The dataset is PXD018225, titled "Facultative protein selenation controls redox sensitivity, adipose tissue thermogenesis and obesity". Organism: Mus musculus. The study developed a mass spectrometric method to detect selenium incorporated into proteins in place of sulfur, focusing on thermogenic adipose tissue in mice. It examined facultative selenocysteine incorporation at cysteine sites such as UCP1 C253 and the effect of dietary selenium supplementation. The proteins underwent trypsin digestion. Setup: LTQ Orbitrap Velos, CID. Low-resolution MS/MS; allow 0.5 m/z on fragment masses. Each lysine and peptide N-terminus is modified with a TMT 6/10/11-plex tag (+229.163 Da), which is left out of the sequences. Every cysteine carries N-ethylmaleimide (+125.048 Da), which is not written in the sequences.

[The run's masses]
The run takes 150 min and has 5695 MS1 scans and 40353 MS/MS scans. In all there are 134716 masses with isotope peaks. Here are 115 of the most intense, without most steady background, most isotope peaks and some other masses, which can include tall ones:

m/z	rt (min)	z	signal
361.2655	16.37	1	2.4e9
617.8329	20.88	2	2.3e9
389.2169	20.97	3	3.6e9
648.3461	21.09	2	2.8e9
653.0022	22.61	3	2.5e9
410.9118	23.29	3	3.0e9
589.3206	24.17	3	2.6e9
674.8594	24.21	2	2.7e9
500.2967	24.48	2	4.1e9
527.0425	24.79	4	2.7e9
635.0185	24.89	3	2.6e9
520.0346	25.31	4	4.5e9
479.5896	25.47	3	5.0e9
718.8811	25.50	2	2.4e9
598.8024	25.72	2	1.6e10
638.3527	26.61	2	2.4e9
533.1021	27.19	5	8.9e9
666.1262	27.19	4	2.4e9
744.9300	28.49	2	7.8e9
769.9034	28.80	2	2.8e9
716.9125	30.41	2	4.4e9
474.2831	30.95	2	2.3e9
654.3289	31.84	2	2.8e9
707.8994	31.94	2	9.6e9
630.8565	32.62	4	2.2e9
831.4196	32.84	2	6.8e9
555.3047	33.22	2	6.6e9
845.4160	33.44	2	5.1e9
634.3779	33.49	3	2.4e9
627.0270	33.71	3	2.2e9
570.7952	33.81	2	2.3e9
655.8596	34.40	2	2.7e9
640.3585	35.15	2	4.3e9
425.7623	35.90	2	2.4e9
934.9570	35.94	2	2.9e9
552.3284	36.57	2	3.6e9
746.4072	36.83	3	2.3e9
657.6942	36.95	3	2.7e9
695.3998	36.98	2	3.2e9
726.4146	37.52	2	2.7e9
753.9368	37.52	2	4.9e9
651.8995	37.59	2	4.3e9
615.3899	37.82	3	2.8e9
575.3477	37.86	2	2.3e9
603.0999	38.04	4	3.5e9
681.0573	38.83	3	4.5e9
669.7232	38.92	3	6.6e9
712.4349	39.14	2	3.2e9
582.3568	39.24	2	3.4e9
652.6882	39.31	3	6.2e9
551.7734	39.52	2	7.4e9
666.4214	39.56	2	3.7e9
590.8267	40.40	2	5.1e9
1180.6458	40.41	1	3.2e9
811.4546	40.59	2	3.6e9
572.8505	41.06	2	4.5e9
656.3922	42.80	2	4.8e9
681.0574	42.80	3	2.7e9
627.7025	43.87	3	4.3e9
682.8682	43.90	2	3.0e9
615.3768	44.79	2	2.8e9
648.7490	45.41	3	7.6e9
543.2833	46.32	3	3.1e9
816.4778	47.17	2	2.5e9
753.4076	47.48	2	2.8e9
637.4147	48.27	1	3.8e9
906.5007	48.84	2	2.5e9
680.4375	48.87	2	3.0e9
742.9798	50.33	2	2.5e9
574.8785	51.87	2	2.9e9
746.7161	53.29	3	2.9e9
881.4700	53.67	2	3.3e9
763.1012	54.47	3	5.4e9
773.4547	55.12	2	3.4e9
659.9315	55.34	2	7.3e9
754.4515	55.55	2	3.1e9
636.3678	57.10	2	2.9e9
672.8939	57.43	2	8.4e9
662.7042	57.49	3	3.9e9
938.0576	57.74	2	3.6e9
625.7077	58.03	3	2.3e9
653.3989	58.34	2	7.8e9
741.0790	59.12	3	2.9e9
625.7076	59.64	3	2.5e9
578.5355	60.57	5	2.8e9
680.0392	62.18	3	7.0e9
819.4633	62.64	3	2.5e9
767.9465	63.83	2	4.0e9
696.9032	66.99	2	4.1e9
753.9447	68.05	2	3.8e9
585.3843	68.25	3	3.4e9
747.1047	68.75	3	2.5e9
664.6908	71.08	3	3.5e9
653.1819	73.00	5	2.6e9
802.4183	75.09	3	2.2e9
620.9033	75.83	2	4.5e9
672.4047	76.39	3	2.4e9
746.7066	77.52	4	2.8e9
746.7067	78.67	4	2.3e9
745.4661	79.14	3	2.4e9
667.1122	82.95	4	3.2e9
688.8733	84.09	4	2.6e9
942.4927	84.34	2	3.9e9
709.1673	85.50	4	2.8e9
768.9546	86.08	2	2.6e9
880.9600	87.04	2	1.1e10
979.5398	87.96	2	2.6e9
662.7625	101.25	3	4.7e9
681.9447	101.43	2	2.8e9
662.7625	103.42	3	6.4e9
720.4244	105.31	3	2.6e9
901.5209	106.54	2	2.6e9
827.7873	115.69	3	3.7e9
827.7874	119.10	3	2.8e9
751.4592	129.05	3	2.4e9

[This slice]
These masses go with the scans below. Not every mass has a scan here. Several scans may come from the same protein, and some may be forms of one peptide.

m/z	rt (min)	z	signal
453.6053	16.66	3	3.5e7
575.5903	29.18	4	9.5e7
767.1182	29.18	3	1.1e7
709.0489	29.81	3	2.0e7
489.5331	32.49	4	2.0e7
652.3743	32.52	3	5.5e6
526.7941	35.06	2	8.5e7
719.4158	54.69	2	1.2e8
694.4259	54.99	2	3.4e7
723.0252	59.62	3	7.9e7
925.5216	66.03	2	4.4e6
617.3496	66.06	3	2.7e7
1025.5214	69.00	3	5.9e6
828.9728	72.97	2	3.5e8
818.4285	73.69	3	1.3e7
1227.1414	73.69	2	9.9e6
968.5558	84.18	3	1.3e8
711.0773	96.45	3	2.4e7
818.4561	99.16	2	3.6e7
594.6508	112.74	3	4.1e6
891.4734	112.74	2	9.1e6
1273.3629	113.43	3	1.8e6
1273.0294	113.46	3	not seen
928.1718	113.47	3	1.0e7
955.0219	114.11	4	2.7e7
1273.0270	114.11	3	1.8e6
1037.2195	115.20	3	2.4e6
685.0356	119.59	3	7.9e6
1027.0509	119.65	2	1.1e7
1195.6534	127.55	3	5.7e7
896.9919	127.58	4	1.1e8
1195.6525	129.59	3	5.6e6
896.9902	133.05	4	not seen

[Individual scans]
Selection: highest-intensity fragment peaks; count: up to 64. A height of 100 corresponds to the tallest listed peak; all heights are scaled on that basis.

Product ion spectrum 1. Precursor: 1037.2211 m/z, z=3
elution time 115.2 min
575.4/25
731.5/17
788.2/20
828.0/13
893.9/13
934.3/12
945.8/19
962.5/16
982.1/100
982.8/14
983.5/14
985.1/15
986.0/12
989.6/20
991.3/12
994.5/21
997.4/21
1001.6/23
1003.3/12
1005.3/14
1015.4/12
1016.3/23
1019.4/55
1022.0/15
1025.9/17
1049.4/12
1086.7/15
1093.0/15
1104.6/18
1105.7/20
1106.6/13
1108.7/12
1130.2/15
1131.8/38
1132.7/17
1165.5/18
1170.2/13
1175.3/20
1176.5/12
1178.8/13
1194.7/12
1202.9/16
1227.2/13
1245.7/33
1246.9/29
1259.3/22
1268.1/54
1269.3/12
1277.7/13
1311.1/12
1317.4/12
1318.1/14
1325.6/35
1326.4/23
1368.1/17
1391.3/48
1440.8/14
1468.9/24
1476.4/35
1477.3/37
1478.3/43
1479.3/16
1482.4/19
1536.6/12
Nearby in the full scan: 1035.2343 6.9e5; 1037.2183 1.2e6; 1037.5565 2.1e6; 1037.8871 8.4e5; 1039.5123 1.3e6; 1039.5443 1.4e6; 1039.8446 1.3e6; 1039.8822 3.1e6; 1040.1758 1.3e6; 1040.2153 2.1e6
Assigned peaks:
y7+ 1104.6
y8++ +K 731.5
y9++ +I 788.2
y17++ 1268.1
y18++ +D 1325.6
y19++ +M 1391.3
b3+ +VMD 575.4
b7+ 1019.4
b9+ +EE 1277.7
b15++ 1131.8
b17++ +IN 1245.7
b18++ +M 1311.1
Likeliest peptide: VMDVTEDEEEEIKQEINMLK, 99%

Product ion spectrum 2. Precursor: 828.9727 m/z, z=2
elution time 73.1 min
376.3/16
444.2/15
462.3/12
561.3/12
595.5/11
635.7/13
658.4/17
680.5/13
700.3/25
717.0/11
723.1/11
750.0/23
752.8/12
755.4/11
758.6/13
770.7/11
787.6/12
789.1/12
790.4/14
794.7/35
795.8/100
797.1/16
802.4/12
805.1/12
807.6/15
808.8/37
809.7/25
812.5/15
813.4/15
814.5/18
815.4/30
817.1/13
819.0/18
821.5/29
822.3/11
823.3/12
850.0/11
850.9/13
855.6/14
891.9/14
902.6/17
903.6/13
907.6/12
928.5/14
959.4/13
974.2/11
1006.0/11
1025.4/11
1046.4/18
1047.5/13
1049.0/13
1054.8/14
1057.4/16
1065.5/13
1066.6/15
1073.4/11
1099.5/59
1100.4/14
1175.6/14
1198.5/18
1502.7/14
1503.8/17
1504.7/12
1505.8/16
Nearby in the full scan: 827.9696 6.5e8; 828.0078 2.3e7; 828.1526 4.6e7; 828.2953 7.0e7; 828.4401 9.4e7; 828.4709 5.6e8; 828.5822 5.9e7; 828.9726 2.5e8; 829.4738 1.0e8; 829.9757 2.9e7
Assigned peaks: -
Likeliest peptide: no reliable match

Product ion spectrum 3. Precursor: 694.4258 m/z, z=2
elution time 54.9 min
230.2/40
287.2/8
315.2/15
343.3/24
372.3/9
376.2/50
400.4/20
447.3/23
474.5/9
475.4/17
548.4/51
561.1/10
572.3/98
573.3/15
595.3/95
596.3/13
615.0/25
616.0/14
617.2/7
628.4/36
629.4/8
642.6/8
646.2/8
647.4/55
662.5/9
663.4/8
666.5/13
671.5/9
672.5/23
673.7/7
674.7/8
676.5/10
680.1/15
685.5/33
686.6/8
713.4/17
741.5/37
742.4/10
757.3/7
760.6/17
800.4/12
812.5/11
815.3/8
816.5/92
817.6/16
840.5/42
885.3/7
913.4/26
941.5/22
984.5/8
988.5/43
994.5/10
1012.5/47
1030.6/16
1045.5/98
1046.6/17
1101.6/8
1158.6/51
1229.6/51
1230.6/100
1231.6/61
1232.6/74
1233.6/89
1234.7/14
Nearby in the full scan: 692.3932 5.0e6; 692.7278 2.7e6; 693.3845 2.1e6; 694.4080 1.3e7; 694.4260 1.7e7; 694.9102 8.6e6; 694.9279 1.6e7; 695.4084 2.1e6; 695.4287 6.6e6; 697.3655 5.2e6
Assigned peaks:
y1+ +K 376.2
y2+ +A 447.3
y3+ +T 548.4
y4+ +V 647.4
y5+ +I 760.6
y6+ +C 988.5
y7+ +G 1045.5
b1+ +I 343.3
b2+ +G 400.4
b3+ +C 628.4
b4+ +I 741.5
b5+ +V 840.5
b6+ +T 941.5
b7+ +A 1012.5
b7-H2O+ 994.5
a1+ 315.2
a2+ 372.3
a4+ 713.4
a7+ 984.5
p-H2O++ 685.5
b4+ 13C 742.4
y7+ 13C 1046.6
Likeliest peptide: IGCIVTAK, 99%

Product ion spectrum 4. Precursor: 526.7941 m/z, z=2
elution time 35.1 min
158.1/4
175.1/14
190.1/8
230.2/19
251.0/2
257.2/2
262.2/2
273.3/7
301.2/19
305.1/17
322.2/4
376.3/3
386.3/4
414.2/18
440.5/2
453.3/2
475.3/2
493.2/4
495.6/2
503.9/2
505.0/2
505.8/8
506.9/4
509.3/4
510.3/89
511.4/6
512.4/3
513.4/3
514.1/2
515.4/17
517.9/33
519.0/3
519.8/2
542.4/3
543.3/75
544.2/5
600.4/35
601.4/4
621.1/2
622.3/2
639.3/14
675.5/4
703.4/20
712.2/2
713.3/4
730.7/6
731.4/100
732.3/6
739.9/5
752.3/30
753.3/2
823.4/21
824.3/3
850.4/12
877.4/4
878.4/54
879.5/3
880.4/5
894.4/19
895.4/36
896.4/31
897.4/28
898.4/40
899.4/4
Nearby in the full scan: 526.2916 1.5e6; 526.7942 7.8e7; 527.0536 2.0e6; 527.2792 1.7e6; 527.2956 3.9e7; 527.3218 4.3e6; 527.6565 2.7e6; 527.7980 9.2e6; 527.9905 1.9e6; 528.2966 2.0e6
Assigned peaks:
y1+ +R 175.1
y2+ +F 322.2
y3+ +M 453.3
y4+ +G 510.3
y5+ +E 639.3
y6+ +L 752.3
b1+ +A 301.2
b2+ +L 414.2
b3+ +E 543.3
b4+ +G 600.4
b5+ +M 731.4
b6+ +F 878.4
y1-NH3+ 158.1
y2-NH3+ 305.1
y4-NH3+ 493.2
y5-NH3+ 622.3
b5-H2O+ 713.3
a1+ 273.3
a2+ 386.3
a3+ 515.4
a6+ 850.4
p-H2O++ 517.9
y4+ 13C 511.4
b3+ 13C 544.2
b4+ 13C 601.4
b5+ 13C 732.3
y6+ 13C 753.3
b6+ 13C 879.5
Likeliest peptide: ALEGMFR, 99%

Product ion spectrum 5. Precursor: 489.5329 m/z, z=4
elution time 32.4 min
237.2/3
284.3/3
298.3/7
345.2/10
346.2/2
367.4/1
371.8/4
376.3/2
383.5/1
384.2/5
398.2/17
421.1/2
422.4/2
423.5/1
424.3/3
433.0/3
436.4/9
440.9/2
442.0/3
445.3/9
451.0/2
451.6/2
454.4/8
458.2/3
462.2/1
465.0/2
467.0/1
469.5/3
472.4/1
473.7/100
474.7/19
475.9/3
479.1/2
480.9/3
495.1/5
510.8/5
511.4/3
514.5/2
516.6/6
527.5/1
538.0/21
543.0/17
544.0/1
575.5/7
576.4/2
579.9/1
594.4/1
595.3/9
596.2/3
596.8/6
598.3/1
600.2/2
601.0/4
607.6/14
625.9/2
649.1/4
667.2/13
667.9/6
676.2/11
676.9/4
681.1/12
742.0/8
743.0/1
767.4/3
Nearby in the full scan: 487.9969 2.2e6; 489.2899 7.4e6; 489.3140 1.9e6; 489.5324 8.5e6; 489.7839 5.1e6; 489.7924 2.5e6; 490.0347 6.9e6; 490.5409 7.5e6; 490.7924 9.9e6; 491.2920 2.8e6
Assigned peaks:
y1+ +K 376.3
y5++ 543.0
y6++ +E 607.6
y7++ +F 681.1
b1+ +D 345.2
b2+ +L 458.2
b3+ +H 595.3
b5++ +FE 436.4
y9+++ or b7++ 538.0
b3+ 13C 596.2
Likeliest peptide: DLHFEGM[+15.9949]FKK, 99%

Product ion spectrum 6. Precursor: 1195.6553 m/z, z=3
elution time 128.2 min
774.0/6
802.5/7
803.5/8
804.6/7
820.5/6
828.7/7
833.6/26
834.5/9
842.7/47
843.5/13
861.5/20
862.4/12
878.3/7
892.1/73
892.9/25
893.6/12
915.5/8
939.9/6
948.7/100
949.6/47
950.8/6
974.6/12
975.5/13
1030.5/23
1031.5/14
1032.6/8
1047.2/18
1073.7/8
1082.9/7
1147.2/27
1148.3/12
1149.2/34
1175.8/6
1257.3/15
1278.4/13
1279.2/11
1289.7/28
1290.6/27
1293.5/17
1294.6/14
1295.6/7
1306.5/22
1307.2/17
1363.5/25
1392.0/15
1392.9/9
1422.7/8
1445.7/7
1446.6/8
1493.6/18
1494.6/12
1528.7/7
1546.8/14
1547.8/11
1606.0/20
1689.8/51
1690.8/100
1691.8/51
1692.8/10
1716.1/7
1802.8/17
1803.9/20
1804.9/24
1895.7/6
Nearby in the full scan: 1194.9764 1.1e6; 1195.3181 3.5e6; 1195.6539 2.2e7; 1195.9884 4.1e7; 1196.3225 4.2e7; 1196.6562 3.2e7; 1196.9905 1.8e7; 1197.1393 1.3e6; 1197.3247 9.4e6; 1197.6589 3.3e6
Assigned peaks:
y5+ 861.5
y6+ +I 974.6
y7+ +V 1073.7
y9+ +GY 1293.5
y10+ +E 1422.7
y11+ +A 1493.6
y13+ +PV 1689.8
y14+ +I 1802.8
y22++ 1278.4
y24++ +ID 1392.0
b6+ 802.5
b7+ +I 915.5
b8+ +D 1030.5
b11+ +SGD 1289.7
b13+ +GV 1445.7
b14+ +T 1546.8
b14++ 774.0
b15++ +H 842.7
b16++ +V 892.1
b17+ +I 1895.7
b17++ 948.7
b24++ 1306.5
b14-H2O+ 1528.7
y5+ 13C 862.4
b8+ 13C 1031.5
b11+ 13C 1290.6
y9+ 13C 1294.6
b13+ 13C 1446.6
y11+ 13C 1494.6
b14+ 13C 1547.8
y14+ 13C 1803.9
Likeliest peptide: TLTGTVIDSGDGVTHVIPVAEGYVIGSCIK, 99%

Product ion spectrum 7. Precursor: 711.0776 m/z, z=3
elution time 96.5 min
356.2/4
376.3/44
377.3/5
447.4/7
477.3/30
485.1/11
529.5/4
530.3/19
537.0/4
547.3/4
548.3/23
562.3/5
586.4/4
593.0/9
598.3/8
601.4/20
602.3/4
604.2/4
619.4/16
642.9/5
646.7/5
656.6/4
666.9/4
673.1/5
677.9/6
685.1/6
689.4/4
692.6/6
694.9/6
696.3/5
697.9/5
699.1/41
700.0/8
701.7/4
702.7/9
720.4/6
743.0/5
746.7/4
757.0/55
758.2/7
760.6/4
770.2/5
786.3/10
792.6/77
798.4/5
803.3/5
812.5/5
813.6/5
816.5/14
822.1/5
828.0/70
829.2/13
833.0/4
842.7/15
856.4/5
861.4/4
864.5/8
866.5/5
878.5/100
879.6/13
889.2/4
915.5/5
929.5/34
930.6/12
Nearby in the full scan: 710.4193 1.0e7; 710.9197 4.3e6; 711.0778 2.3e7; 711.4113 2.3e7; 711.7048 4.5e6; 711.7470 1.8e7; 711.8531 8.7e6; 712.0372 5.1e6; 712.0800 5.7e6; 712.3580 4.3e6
Assigned peaks:
y1+ +K 376.3
y2+ +T 477.3
y3+ +A 548.3
y4+ +A 619.4
b4+ 598.3
b6+ +SM 816.5
b7+ +L 929.5
b10++ +PEE 642.9
b12++ +EV 757.0
b13++ +A 792.6
b14++ +A 828.0
b15++ +T 878.5
y3-H2O+ 530.3
y9-H2O++ 593.0
y1+ 13C 377.3
b7+ 13C 930.6
Likeliest peptide: AAILSMLPEEEVAATK, 99%

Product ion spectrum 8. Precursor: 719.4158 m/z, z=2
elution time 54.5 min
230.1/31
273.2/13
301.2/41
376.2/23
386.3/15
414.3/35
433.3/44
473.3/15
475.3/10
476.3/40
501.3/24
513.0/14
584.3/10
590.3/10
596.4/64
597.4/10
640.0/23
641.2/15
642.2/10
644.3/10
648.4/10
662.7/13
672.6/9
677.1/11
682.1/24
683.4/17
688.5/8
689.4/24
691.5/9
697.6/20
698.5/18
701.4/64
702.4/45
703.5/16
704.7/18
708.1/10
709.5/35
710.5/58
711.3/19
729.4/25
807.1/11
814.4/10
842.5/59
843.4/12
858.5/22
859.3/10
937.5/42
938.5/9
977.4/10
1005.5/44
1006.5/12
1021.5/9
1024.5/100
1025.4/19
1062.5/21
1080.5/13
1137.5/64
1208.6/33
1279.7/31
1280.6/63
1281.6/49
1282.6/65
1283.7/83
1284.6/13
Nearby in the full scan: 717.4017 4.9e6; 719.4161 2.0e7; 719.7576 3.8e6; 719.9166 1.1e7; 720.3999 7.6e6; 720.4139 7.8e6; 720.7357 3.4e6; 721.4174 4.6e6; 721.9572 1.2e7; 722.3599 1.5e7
Assigned peaks:
y1+ +K 376.2
y2+ +G 433.3
y3+ +Y 596.4
y4+ +L 709.5
y5+ +C 937.5
y6+ +S 1024.5
y6++ 513.0
y7+ +L 1137.5
b1+ +A 301.2
b2+ +L 414.3
b3+ +S 501.3
b4+ +C 729.4
b5+ +L 842.5
b6+ +Y 1005.5
b7+ +G 1062.5
y4-H2O+ 691.5
a1+ 273.2
a2+ 386.3
a3+ 473.3
a5+ 814.4
p-H2O++ 710.5
y3+ 13C 597.4
b5+ 13C 843.4
y5+ 13C 938.5
y6+ 13C 1025.4
Likeliest peptide: ALSCLYGK, 99%

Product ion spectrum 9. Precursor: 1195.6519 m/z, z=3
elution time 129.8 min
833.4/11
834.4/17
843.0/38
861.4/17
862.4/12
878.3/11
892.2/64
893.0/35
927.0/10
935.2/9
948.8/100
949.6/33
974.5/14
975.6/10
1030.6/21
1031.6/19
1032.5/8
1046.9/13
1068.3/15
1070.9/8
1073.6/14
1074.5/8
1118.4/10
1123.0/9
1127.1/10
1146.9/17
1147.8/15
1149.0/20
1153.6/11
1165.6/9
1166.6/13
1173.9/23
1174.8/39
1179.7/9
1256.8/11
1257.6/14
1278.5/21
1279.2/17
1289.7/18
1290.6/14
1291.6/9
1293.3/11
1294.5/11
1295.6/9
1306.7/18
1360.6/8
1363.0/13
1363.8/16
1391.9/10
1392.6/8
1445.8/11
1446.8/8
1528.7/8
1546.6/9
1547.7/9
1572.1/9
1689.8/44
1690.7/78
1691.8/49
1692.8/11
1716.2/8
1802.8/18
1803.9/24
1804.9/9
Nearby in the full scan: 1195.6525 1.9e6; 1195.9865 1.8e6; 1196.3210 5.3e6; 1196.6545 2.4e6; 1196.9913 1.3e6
The same precursor as scan 6, but 2 min later. The peaks in common include that scan's b16++, b17++, y5+, y6+, y7+, y13+, y14+ and y22++.
Assigned peaks:
y5+ 861.4
y6+ +I 974.5
y7+ +V 1073.6
y13+ 1689.8
y14+ +I 1802.8
y17++ +THV 1070.9
y19++ +GV 1149.0
y22++ +SGD 1278.5
y24++ +ID 1392.6
b8+ 1030.6
b11+ +SGD 1289.7
b13+ +GV 1445.8
b16++ +THV 892.2
b17++ +I 948.8
b19++ +PV 1046.9
b21++ +AE 1146.9
b23++ +GY 1256.8
b25++ +VI 1363.0
b14-H2O+ 1528.7
b10+ or b22++ 1174.8
y6+ 13C 975.6
y7+ 13C 1074.5
b11+ 13C 1290.6
b13+ 13C 1446.8
y14+ 13C 1803.9
Likeliest peptide: TLTGTVIDSGDGVTHVIPVAEGYVIGSCIK, 90%

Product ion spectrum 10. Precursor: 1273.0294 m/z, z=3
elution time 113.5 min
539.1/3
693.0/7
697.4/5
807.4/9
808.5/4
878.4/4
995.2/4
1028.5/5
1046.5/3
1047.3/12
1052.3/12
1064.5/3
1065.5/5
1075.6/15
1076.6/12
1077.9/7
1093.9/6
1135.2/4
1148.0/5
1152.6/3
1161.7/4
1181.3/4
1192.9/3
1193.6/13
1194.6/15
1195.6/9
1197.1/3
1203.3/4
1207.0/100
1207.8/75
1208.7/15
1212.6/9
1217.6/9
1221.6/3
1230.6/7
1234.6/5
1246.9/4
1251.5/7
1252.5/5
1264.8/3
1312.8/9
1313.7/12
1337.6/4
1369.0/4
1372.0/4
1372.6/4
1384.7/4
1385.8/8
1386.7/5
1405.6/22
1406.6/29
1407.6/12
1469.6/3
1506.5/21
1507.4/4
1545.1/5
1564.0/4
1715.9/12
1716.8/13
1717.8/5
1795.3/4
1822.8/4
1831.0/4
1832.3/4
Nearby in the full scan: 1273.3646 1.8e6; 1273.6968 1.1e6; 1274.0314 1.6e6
Assigned peaks:
y7+ 1075.6
y10+ +PPD 1384.7
y10++ 693.0
y13+ +PSF 1715.9
y15++ +KI 1093.9
y17++ +PE 1207.0
y19++ +PD 1312.8
b4+ 807.4
b5+ +A 878.4
b7+ +SV 1064.5
b8+ +E 1193.6
b10+ +PD 1405.6
b13++ +PEK 995.2
b17++ 1217.6
b7-H2O+ 1046.5
b4+ 13C 808.5
y7+ 13C 1076.6
y13+ 13C 1716.8
Likeliest peptide: YLWDASVEPDPEKIPSFPPDLGFPERK, 90%

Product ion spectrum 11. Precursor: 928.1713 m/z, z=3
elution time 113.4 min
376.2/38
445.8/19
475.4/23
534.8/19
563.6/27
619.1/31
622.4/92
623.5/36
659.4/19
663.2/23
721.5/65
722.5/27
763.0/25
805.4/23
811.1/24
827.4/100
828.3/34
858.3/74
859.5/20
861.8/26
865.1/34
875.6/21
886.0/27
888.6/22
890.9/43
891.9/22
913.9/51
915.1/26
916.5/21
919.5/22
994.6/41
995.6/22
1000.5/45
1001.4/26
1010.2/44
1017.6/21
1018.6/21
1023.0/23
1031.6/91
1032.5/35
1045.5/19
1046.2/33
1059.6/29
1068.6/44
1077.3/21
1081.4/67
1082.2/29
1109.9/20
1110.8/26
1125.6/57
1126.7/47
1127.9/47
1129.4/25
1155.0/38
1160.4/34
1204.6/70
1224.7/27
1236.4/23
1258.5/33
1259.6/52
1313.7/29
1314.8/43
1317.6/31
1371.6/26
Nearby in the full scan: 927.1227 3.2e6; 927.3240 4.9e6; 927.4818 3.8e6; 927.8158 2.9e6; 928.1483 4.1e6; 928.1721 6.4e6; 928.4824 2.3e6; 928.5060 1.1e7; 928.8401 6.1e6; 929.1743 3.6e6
Assigned peaks:
y1+ +K 376.2
y2+ +V 475.4
y3+ +F 622.4
y4+ +V 721.5
y7+ +PLH 1068.6
y7++ 534.8
y8+ +G 1125.6
y10++ +AQ 663.2
y12++ +LS 763.0
y13++ +E 827.4
b4+ 659.4
b6+ +CI 1000.5
b7+ +E 1129.4
b8+ +E 1258.5
b9+ +L 1371.6
b16++ 1031.6
b17++ +V 1081.4
b18++ +F 1155.0
b19++ +V 1204.6
b13++ or y5+ 858.3
b16-NH3++ or b16-H2O++ 1023.0
y3+ 13C 623.5
y4+ 13C 722.5
b6+ 13C 1001.4
Likeliest peptide: EATQCIEELSAQGPLHVFVK, 99%

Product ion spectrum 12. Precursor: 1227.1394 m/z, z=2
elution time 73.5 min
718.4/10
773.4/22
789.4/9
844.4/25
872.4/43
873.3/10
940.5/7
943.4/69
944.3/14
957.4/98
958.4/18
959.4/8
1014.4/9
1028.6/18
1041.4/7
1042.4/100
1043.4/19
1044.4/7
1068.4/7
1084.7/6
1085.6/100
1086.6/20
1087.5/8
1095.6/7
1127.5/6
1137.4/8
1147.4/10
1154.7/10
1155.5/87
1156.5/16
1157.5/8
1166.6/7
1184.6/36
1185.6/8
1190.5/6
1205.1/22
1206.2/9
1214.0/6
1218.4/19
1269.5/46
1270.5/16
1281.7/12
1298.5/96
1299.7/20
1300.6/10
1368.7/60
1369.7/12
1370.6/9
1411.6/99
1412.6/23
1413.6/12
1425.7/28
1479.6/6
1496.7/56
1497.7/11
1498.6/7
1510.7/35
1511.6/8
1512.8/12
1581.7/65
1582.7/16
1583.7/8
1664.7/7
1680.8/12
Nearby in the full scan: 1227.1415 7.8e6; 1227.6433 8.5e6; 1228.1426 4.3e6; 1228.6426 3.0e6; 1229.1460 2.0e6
Assigned peaks:
y7+ 718.4
y8+ +A 789.4
y10+ +PA 957.4
y11+ +A 1028.6
y12+ +G 1085.6
y13+ +V 1184.6
y14+ +N 1298.5
y15+ +I 1411.6
y16+ +V 1510.7
y17+ +A 1581.7
y18+ +V 1680.8
b4+ 773.4
b5+ +V 872.4
b6+ +A 943.4
b7+ +V 1042.4
b8+ +I 1155.5
b9+ +N 1269.5
b10+ +V 1368.7
b11+ +G 1425.7
b12+ +A 1496.7
b14+ +PA 1664.7
y10-NH3+ 940.5
y12-NH3+ 1068.4
y13-H2O+ 1166.6
b12-NH3+ 1479.6
a5+ 844.4
a8+ 1127.5
b5+ 13C 873.3
b6+ 13C 944.3
y10+ 13C 958.4
b7+ 13C 1043.4
y12+ 13C 1086.6
b8+ 13C 1156.5
y13+ 13C 1185.6
b9+ 13C 1270.5
y14+ 13C 1299.7
b10+ 13C 1369.7
y15+ 13C 1412.6
b12+ 13C 1497.7
y16+ 13C 1511.6
y17+ 13C 1582.7
Likeliest peptide: SNCNVAVINVGAPAAGMNAAVR, 99%

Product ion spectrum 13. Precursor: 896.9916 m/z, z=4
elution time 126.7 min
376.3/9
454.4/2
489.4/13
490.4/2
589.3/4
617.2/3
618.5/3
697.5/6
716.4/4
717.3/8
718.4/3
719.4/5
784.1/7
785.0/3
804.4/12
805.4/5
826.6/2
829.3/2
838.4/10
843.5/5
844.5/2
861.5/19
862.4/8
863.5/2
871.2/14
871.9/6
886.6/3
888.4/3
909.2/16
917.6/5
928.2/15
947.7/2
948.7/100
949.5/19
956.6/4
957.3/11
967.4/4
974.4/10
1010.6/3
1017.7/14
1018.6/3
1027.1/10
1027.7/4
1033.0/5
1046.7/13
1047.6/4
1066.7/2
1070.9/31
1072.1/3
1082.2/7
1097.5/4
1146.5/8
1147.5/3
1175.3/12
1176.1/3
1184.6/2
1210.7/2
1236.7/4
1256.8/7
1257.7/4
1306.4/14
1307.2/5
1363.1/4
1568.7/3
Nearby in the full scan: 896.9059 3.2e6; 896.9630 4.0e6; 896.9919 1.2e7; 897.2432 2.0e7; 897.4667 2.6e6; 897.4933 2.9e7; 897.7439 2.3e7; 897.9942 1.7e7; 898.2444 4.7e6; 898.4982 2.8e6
Same neutral mass as scan 9, at another charge, but 3 min earlier. Recurring here: scan 9's b17++, b19++, b23++, y5+, y6+ and y17++.
Assigned peaks:
y1+ +K 376.3
y2+ +I 489.4
y3+ +C 717.3
y4+ +S 804.4
y5+ +G 861.5
y6+ +I 974.4
y8+ +YV 1236.7
y17++ 1070.9
b17++ 948.7
b19++ +PV 1046.7
b20++ +A 1082.2
b22++ +EG 1175.3
b23++ +Y 1256.8
b24++ +V 1306.4
y5-H2O+ 843.5
y6-H2O+ 956.6
y2+ 13C 490.4
y3+ 13C 718.4
y4+ 13C 805.4
y5+ 13C 862.4
Likeliest peptide: TLTGTVIDSGDGVTHVIPVAEGYVIGSCIK, 99%

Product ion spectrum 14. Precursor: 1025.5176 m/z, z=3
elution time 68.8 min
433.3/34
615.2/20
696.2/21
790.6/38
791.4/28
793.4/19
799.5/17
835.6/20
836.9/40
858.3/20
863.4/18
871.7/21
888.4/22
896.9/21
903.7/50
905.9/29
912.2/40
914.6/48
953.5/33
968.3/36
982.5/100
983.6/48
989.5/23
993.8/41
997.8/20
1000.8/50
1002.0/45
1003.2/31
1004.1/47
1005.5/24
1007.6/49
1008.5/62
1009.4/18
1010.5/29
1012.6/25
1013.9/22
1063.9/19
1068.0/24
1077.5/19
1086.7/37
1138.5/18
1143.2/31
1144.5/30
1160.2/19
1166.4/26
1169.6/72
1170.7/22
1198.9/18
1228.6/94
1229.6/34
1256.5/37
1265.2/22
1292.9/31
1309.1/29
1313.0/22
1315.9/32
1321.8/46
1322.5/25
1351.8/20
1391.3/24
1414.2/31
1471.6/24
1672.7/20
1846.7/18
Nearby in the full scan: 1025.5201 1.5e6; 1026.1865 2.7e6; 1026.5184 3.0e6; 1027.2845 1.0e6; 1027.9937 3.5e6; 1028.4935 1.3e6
Assigned peaks:
y2+ +GK 433.3
y5+ +EDI 790.6
y6+ +I 903.7
y9+ +PEV 1228.6
y9++ 615.2
y10+ +S 1315.9
y16++ 953.5
b9+ 1169.6
b10+ +S 1256.5
b12+ +SQ 1471.6
b14+ +NS 1672.7
b14++ 836.9
b16+ +SS 1846.7
b19++ +PEV 1086.7
b20++ +I 1143.2
b22++ +ED 1265.2
b23++ +I 1321.8
b19-H2O++ 1077.5
b13++ or y13-H2O++ 793.4
b9+ 13C 1170.7
y9+ 13C 1229.6
Likeliest peptide: SMTAGESLYSSQNSSSPEVIEDIGK, 90%

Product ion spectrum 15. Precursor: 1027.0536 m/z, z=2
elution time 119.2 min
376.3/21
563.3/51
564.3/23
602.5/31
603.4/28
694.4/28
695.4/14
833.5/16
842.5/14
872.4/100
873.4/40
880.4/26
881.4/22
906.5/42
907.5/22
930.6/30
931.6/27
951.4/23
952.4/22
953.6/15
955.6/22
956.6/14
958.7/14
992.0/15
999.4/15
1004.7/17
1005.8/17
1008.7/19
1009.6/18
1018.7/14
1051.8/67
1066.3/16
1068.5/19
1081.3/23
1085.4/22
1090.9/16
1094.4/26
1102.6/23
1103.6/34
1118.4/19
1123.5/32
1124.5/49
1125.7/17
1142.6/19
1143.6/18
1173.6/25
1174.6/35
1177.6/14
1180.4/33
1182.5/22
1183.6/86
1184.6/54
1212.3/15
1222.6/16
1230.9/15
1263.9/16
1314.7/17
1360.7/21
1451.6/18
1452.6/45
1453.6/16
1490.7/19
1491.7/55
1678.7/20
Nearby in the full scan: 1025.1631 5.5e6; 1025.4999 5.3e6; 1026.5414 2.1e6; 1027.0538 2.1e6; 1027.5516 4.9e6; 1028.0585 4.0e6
Assigned peaks:
y1+ +K 376.3
y3+ +LL 602.5
y6+ +VND 930.6
y8+ +GD 1102.6
y9+ +A 1173.6
y11+ +MW 1490.7
b3+ +AFD 563.3
b4+ +M 694.4
b5+ +W 880.4
b6+ +A 951.4
b8+ +GD 1123.5
b9+ +V 1222.6
b11+ +ND 1451.6
b3+ 13C 564.3
b4+ 13C 695.4
Likeliest peptide: AFDMWAGDVNDLLK, 99%

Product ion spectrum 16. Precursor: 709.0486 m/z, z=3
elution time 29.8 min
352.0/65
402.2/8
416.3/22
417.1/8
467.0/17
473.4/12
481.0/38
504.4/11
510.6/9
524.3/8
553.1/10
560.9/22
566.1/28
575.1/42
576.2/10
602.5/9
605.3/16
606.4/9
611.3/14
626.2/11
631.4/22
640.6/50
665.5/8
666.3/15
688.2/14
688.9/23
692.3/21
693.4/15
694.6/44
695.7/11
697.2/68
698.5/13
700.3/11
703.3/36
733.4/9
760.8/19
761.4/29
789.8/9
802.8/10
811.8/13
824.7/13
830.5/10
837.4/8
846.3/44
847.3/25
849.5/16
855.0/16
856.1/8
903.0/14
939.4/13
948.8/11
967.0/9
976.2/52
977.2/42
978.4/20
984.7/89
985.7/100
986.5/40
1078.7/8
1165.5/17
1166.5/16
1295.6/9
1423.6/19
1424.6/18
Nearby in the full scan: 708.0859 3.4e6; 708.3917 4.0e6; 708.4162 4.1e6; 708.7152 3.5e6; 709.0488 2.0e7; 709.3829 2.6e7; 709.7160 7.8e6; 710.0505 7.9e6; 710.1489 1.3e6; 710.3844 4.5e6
Assigned peaks:
y4+ 504.4
y5+ +T 605.3
y6+ +Q 733.4
y7+ +L 846.3
y10+ +STM 1165.5
y12+ +EE 1423.6
b2++ +KD 352.0
b3++ +E 416.3
b4++ +E 481.0
b5++ +S 524.3
b6++ +T 575.1
b7++ +M 640.6
b8++ +L 697.2
b10++ +QT 811.8
b11++ +S 855.0
b13++ +LE 976.2
b13-H2O++ 967.0
b9++ or y13-H2O++ 760.8
y7+ 13C 847.3
y12+ 13C 1424.6
Likeliest peptide: KDEESTMLQTSLER, 99%

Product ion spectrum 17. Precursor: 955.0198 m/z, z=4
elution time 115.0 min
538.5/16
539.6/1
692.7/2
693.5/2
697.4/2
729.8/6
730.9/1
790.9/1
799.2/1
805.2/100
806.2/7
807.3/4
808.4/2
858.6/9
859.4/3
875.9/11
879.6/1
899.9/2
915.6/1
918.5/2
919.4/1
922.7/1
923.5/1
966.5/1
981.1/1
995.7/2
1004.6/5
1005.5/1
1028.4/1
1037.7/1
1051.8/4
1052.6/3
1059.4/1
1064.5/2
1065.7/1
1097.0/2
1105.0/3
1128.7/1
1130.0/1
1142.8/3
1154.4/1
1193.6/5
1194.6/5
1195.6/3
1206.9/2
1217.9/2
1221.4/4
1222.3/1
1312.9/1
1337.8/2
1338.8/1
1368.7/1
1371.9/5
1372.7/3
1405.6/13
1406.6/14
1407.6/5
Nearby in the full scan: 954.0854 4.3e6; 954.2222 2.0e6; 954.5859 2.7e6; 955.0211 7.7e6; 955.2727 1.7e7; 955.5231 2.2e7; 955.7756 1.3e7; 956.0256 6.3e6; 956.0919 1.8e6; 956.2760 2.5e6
The same neutral mass as scan 10, in a different charge state, but 2 min later. Recurring here: that scan's b8+, b10+ and y17++.
Assigned peaks:
y7++ 538.5
y13++ 858.6
y17++ 1206.9
y17+++ 805.2
y19+++ +PD 875.9
b8+ 1193.6
b10+ +PD 1405.6
b14++ 1051.8
b20++ 1371.9
b10+ 13C 1406.6
Likeliest peptide: YLWDASVEPDPEKIPSFPPDLGFPERK, 90%

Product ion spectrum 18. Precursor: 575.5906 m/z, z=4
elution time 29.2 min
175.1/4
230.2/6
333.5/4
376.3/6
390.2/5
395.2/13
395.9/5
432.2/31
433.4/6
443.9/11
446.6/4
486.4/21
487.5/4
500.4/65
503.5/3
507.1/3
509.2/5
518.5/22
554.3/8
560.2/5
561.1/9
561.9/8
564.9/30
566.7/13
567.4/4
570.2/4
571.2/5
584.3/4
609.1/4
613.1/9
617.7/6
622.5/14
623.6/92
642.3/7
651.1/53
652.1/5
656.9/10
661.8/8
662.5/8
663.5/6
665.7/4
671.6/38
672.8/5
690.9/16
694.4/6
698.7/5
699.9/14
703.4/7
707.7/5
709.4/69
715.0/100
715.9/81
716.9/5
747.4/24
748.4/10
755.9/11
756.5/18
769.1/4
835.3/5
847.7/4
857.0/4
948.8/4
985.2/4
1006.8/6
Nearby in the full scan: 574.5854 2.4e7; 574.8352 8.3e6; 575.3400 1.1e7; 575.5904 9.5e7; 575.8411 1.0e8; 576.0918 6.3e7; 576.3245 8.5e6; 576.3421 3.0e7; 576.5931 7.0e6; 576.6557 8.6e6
Assigned peaks:
y1+ +R 175.1
y6+ 747.4
y10++ 566.7
y12++ +PA 651.1
y13++ +I 707.7
y14++ +P 755.9
y15+++ +K 623.6
b2+ +SD 432.2
b3++ +K 395.2
b4++ +P 443.9
b5++ +I 500.4
b8++ +PAG 613.1
b14+++ 622.5
b15++ +F 1006.8
b15+++ 671.6
b16+++ +L 709.4
b11+++ or y4-H2O+ 518.5
b2+ 13C 433.4
y6+ 13C 748.4
Likeliest peptide: SDKPIPAGTARPNTFLR, 99%

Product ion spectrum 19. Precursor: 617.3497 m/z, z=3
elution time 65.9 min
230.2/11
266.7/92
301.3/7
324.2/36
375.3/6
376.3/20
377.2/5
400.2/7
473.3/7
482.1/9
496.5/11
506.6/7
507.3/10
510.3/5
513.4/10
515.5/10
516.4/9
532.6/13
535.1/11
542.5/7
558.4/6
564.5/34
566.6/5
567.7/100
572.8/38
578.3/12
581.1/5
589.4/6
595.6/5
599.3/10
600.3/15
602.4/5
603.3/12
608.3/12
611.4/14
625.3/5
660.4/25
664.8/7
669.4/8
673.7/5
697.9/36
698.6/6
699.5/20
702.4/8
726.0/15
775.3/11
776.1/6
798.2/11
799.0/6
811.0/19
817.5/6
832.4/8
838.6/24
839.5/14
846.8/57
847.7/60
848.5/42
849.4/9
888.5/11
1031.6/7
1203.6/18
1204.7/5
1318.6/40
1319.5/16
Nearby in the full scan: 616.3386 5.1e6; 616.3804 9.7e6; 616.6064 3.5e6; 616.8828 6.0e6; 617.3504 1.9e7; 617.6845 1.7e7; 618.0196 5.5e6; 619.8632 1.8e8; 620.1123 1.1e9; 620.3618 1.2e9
Assigned peaks:
y2+ +KR 532.6
y2++ 266.7
y3++ +D 324.2
y6++ +LSD 482.1
y8++ +FC 669.4
y9++ +L 726.0
y10++ +V 775.3
b1+ +A 301.3
b2+ +V 400.2
b3+ +L 513.4
b4+ +F 660.4
b5+ +C 888.5
b8+ +LSD 1203.6
b8++ 602.4
b9+ +D 1318.6
b10++ +K 838.6
y5-NH3+ 832.4
p-H2O+++ 611.4
b8+ 13C 1204.7
b9+ 13C 1319.5
Likeliest peptide: AVLFCLSDDKR, 99%

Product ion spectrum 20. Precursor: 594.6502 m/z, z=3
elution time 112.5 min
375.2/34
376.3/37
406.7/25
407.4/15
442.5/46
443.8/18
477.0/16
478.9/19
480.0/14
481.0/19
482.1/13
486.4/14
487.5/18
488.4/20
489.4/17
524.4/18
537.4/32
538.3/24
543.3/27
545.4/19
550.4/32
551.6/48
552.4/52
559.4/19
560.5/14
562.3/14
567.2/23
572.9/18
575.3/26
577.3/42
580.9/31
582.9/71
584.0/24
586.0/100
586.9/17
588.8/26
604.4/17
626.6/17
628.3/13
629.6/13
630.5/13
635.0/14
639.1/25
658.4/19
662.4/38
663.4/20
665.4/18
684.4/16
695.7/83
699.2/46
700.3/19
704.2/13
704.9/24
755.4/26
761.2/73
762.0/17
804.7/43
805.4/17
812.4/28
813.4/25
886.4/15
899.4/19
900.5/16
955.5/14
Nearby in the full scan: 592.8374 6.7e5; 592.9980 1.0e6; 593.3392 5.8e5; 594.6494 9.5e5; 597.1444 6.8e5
Assigned peaks:
y3+ +LSR 375.2
y4+ +L 488.4
y5+ +S 575.3
y6+ +S 662.4
b2+ +CT 559.4
b3+ +V 658.4
b5+ +VE 886.4
b6++ +S 487.5
b8++ +FS 604.4
b11++ +SLL 761.2
b12++ +S 804.7
p-H2O+++ 588.8
y6+ 13C 663.4
Likeliest peptide: CTVVESFSSLLSR, 90%

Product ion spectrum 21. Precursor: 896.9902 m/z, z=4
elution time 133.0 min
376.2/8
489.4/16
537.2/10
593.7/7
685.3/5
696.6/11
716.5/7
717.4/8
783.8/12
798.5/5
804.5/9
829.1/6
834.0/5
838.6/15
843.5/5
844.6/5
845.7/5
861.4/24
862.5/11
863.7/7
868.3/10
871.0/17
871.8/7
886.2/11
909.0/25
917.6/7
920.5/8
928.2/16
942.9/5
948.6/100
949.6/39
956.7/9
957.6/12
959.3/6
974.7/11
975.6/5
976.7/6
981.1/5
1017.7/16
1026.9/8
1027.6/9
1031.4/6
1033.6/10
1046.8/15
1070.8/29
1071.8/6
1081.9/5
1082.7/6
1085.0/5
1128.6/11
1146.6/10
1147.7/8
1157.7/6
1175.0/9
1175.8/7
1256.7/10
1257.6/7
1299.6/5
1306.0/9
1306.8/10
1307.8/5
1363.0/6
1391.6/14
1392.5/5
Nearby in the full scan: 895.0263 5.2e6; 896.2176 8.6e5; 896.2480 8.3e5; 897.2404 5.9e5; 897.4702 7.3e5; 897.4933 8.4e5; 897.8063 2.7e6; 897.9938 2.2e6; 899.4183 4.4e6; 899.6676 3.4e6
Same neutral mass as scan 9, at another charge, but 3 min later. Shared peaks include scan 9's b17++, b19++, b23++, b25++, y5+, y6+ and y17++.
Assigned peaks:
y1+ +K 376.2
y2+ +I 489.4
y3+ +C 717.4
y4+ +S 804.5
y5+ +G 861.4
y6+ +I 974.7
y13++ 845.7
y17++ 1070.8
b17++ 948.6
b19++ +PV 1046.8
b23++ 1256.7
b25++ +VI 1363.0
b26++ +G 1391.6
y5-H2O+ 843.5
y6-NH3+ 957.6
b21++ or a10+ 1146.6
y5+ 13C 862.5
y6+ 13C 975.6
Likeliest peptide: TLTGTVIDSGDGVTHVIPVAEGYVIGSCIK, 90%

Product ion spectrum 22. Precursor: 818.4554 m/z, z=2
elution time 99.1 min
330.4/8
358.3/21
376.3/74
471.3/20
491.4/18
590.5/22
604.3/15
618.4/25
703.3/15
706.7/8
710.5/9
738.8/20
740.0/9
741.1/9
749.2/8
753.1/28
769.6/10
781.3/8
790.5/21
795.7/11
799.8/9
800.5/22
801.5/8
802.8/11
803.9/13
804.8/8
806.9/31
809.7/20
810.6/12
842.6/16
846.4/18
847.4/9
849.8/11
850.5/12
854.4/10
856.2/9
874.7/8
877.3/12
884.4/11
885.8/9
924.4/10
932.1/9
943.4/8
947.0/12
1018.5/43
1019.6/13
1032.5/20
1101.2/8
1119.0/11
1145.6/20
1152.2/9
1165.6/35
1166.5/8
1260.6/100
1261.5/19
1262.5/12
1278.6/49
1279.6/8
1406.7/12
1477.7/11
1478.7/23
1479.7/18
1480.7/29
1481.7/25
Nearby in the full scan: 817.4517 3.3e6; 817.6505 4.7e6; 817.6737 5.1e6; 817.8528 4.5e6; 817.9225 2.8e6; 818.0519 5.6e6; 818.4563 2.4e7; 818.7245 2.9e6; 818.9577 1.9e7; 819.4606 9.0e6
Assigned peaks:
y1+ +K 376.3
y2+ +D 491.4
y3+ +I 604.3
y4+ +W 790.5
y5+ +C 1018.5
y6+ +F 1165.6
y7+ +L 1278.6
b2+ +QL 471.3
b3+ +F 618.4
b4+ +C 846.4
b5+ +W 1032.5
b6+ +I 1145.6
b7+ +D 1260.6
a3+ 590.5
b1+ or y1-H2O+ 358.3
p-H2O++ 809.7
b4+ 13C 847.4
y5+ 13C 1019.6
y6+ 13C 1166.5
b7+ 13C 1261.5
y7+ 13C 1279.6
Likeliest peptide: QLFCWIDK, 65% / QLFCWLDK, 35%

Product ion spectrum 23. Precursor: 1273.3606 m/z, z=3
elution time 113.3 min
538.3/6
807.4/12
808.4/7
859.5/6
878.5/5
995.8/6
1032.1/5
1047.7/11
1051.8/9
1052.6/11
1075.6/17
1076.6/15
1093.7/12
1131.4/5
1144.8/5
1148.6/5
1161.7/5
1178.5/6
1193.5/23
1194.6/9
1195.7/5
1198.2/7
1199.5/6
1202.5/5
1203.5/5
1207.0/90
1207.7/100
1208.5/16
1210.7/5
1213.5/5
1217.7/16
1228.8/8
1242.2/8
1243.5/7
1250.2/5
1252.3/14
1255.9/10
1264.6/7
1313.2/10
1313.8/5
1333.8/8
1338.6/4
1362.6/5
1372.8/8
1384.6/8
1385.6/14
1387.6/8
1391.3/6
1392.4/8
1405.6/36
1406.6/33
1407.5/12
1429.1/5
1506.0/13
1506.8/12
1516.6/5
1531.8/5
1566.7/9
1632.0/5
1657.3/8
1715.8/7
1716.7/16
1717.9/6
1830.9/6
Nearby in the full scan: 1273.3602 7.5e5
Assigned peaks:
y7+ 1075.6
y7++ 538.3
y10+ +PPD 1384.6
y11+ +F 1531.8
y13+ +PS 1715.8
y15++ +KI 1093.7
y17++ +PE 1207.0
y19++ +PD 1313.2
y23++ 1506.0
b4+ 807.4
b5+ +A 878.5
b8+ +SVE 1193.5
b10+ +PD 1405.6
b14++ 1051.8
b10-H2O+ 1387.6
b20-H2O++ 1362.6
b4+ 13C 808.4
y7+ 13C 1076.6
b8+ 13C 1194.6
b10+ 13C 1406.6
Likeliest peptide: YLWDASVEPDPEKIPSFPPDLGFPERK via the M+1 peak, 90%

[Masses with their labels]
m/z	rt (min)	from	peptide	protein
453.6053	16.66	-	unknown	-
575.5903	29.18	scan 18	SDKPIPAGTARPNTFLR	Eif4g3
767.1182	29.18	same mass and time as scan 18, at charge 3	SDKPIPAGTARPNTFLR	Eif4g3
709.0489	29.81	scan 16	KDEESTMLQTSLER	Fyco1
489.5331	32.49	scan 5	DLHFEGM[+15.9949]FKK	Emc3
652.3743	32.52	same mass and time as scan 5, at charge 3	DLHFEGM[+15.9949]FKK	Emc3
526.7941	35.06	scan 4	ALEGMFR	Gpaa1
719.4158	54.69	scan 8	ALSCLYGK	Kyat3
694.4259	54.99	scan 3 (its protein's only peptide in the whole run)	IGCIVTAK	Aimp1 (rests on one peptide)
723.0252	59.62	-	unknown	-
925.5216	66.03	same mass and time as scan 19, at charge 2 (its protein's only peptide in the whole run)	AVLFCLSDDKR	Cfl2 (rests on one peptide)
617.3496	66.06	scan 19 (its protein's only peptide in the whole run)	AVLFCLSDDKR	Cfl2 (rests on one peptide)
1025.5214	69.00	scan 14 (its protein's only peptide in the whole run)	SMTAGESLYSSQNSSSPEVIEDIGK	Igtp (rests on one peptide)
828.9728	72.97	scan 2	unknown	-
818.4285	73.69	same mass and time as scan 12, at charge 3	SNCNVAVINVGAPAAGMNAAVR	Pfkp
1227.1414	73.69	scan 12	SNCNVAVINVGAPAAGMNAAVR	Pfkp
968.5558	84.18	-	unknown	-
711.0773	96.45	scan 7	AAILSMLPEEEVAATK	Ttc39b
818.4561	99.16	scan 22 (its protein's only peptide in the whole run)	QLFCWIDK (I or L uncertain)	Pitpnb (or a close relative) (rests on one peptide)
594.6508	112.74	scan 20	CTVVESFSSLLSR	Ttc39b
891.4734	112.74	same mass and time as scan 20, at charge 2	CTVVESFSSLLSR	Ttc39b
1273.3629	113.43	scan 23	YLWDASVEPDPEKIPSFPPDLGFPERK via the M+1 peak	Ndufb7
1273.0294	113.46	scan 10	YLWDASVEPDPEKIPSFPPDLGFPERK	Ndufb7
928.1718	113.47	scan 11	EATQCIEELSAQGPLHVFVK	Eif4g3
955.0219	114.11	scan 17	YLWDASVEPDPEKIPSFPPDLGFPERK	Ndufb7
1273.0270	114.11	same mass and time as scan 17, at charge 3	YLWDASVEPDPEKIPSFPPDLGFPERK	Ndufb7
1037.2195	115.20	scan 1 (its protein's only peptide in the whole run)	VMDVTEDEEEEIKQEINMLK	Mink1 (rests on one peptide)
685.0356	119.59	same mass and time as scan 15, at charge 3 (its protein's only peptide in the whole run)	AFDMWAGDVNDLLK	Fam3a (rests on one peptide)
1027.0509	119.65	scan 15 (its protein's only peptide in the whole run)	AFDMWAGDVNDLLK	Fam3a (rests on one peptide)
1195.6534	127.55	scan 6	TLTGTVIDSGDGVTHVIPVAEGYVIGSCIK	Actr3
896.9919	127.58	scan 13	TLTGTVIDSGDGVTHVIPVAEGYVIGSCIK	Actr3
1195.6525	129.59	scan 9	TLTGTVIDSGDGVTHVIPVAEGYVIGSCIK	Actr3
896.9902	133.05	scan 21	TLTGTVIDSGDGVTHVIPVAEGYVIGSCIK	Actr3

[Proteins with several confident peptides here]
- Scans 7 and 20: 2 peptides of Tetratricopeptide repeat protein 39B (Ttc39b, Q8BYY4). These scans cover residues 145-157 and 408-423 of its 617 residues.
- Scans 11 and 18: 2 peptides of Eukaryotic translation initiation factor 4 gamma 3 (Eif4g3, Q80XI3). These scans cover residues 1132-1148 and 1235-1254 of its 1579 residues.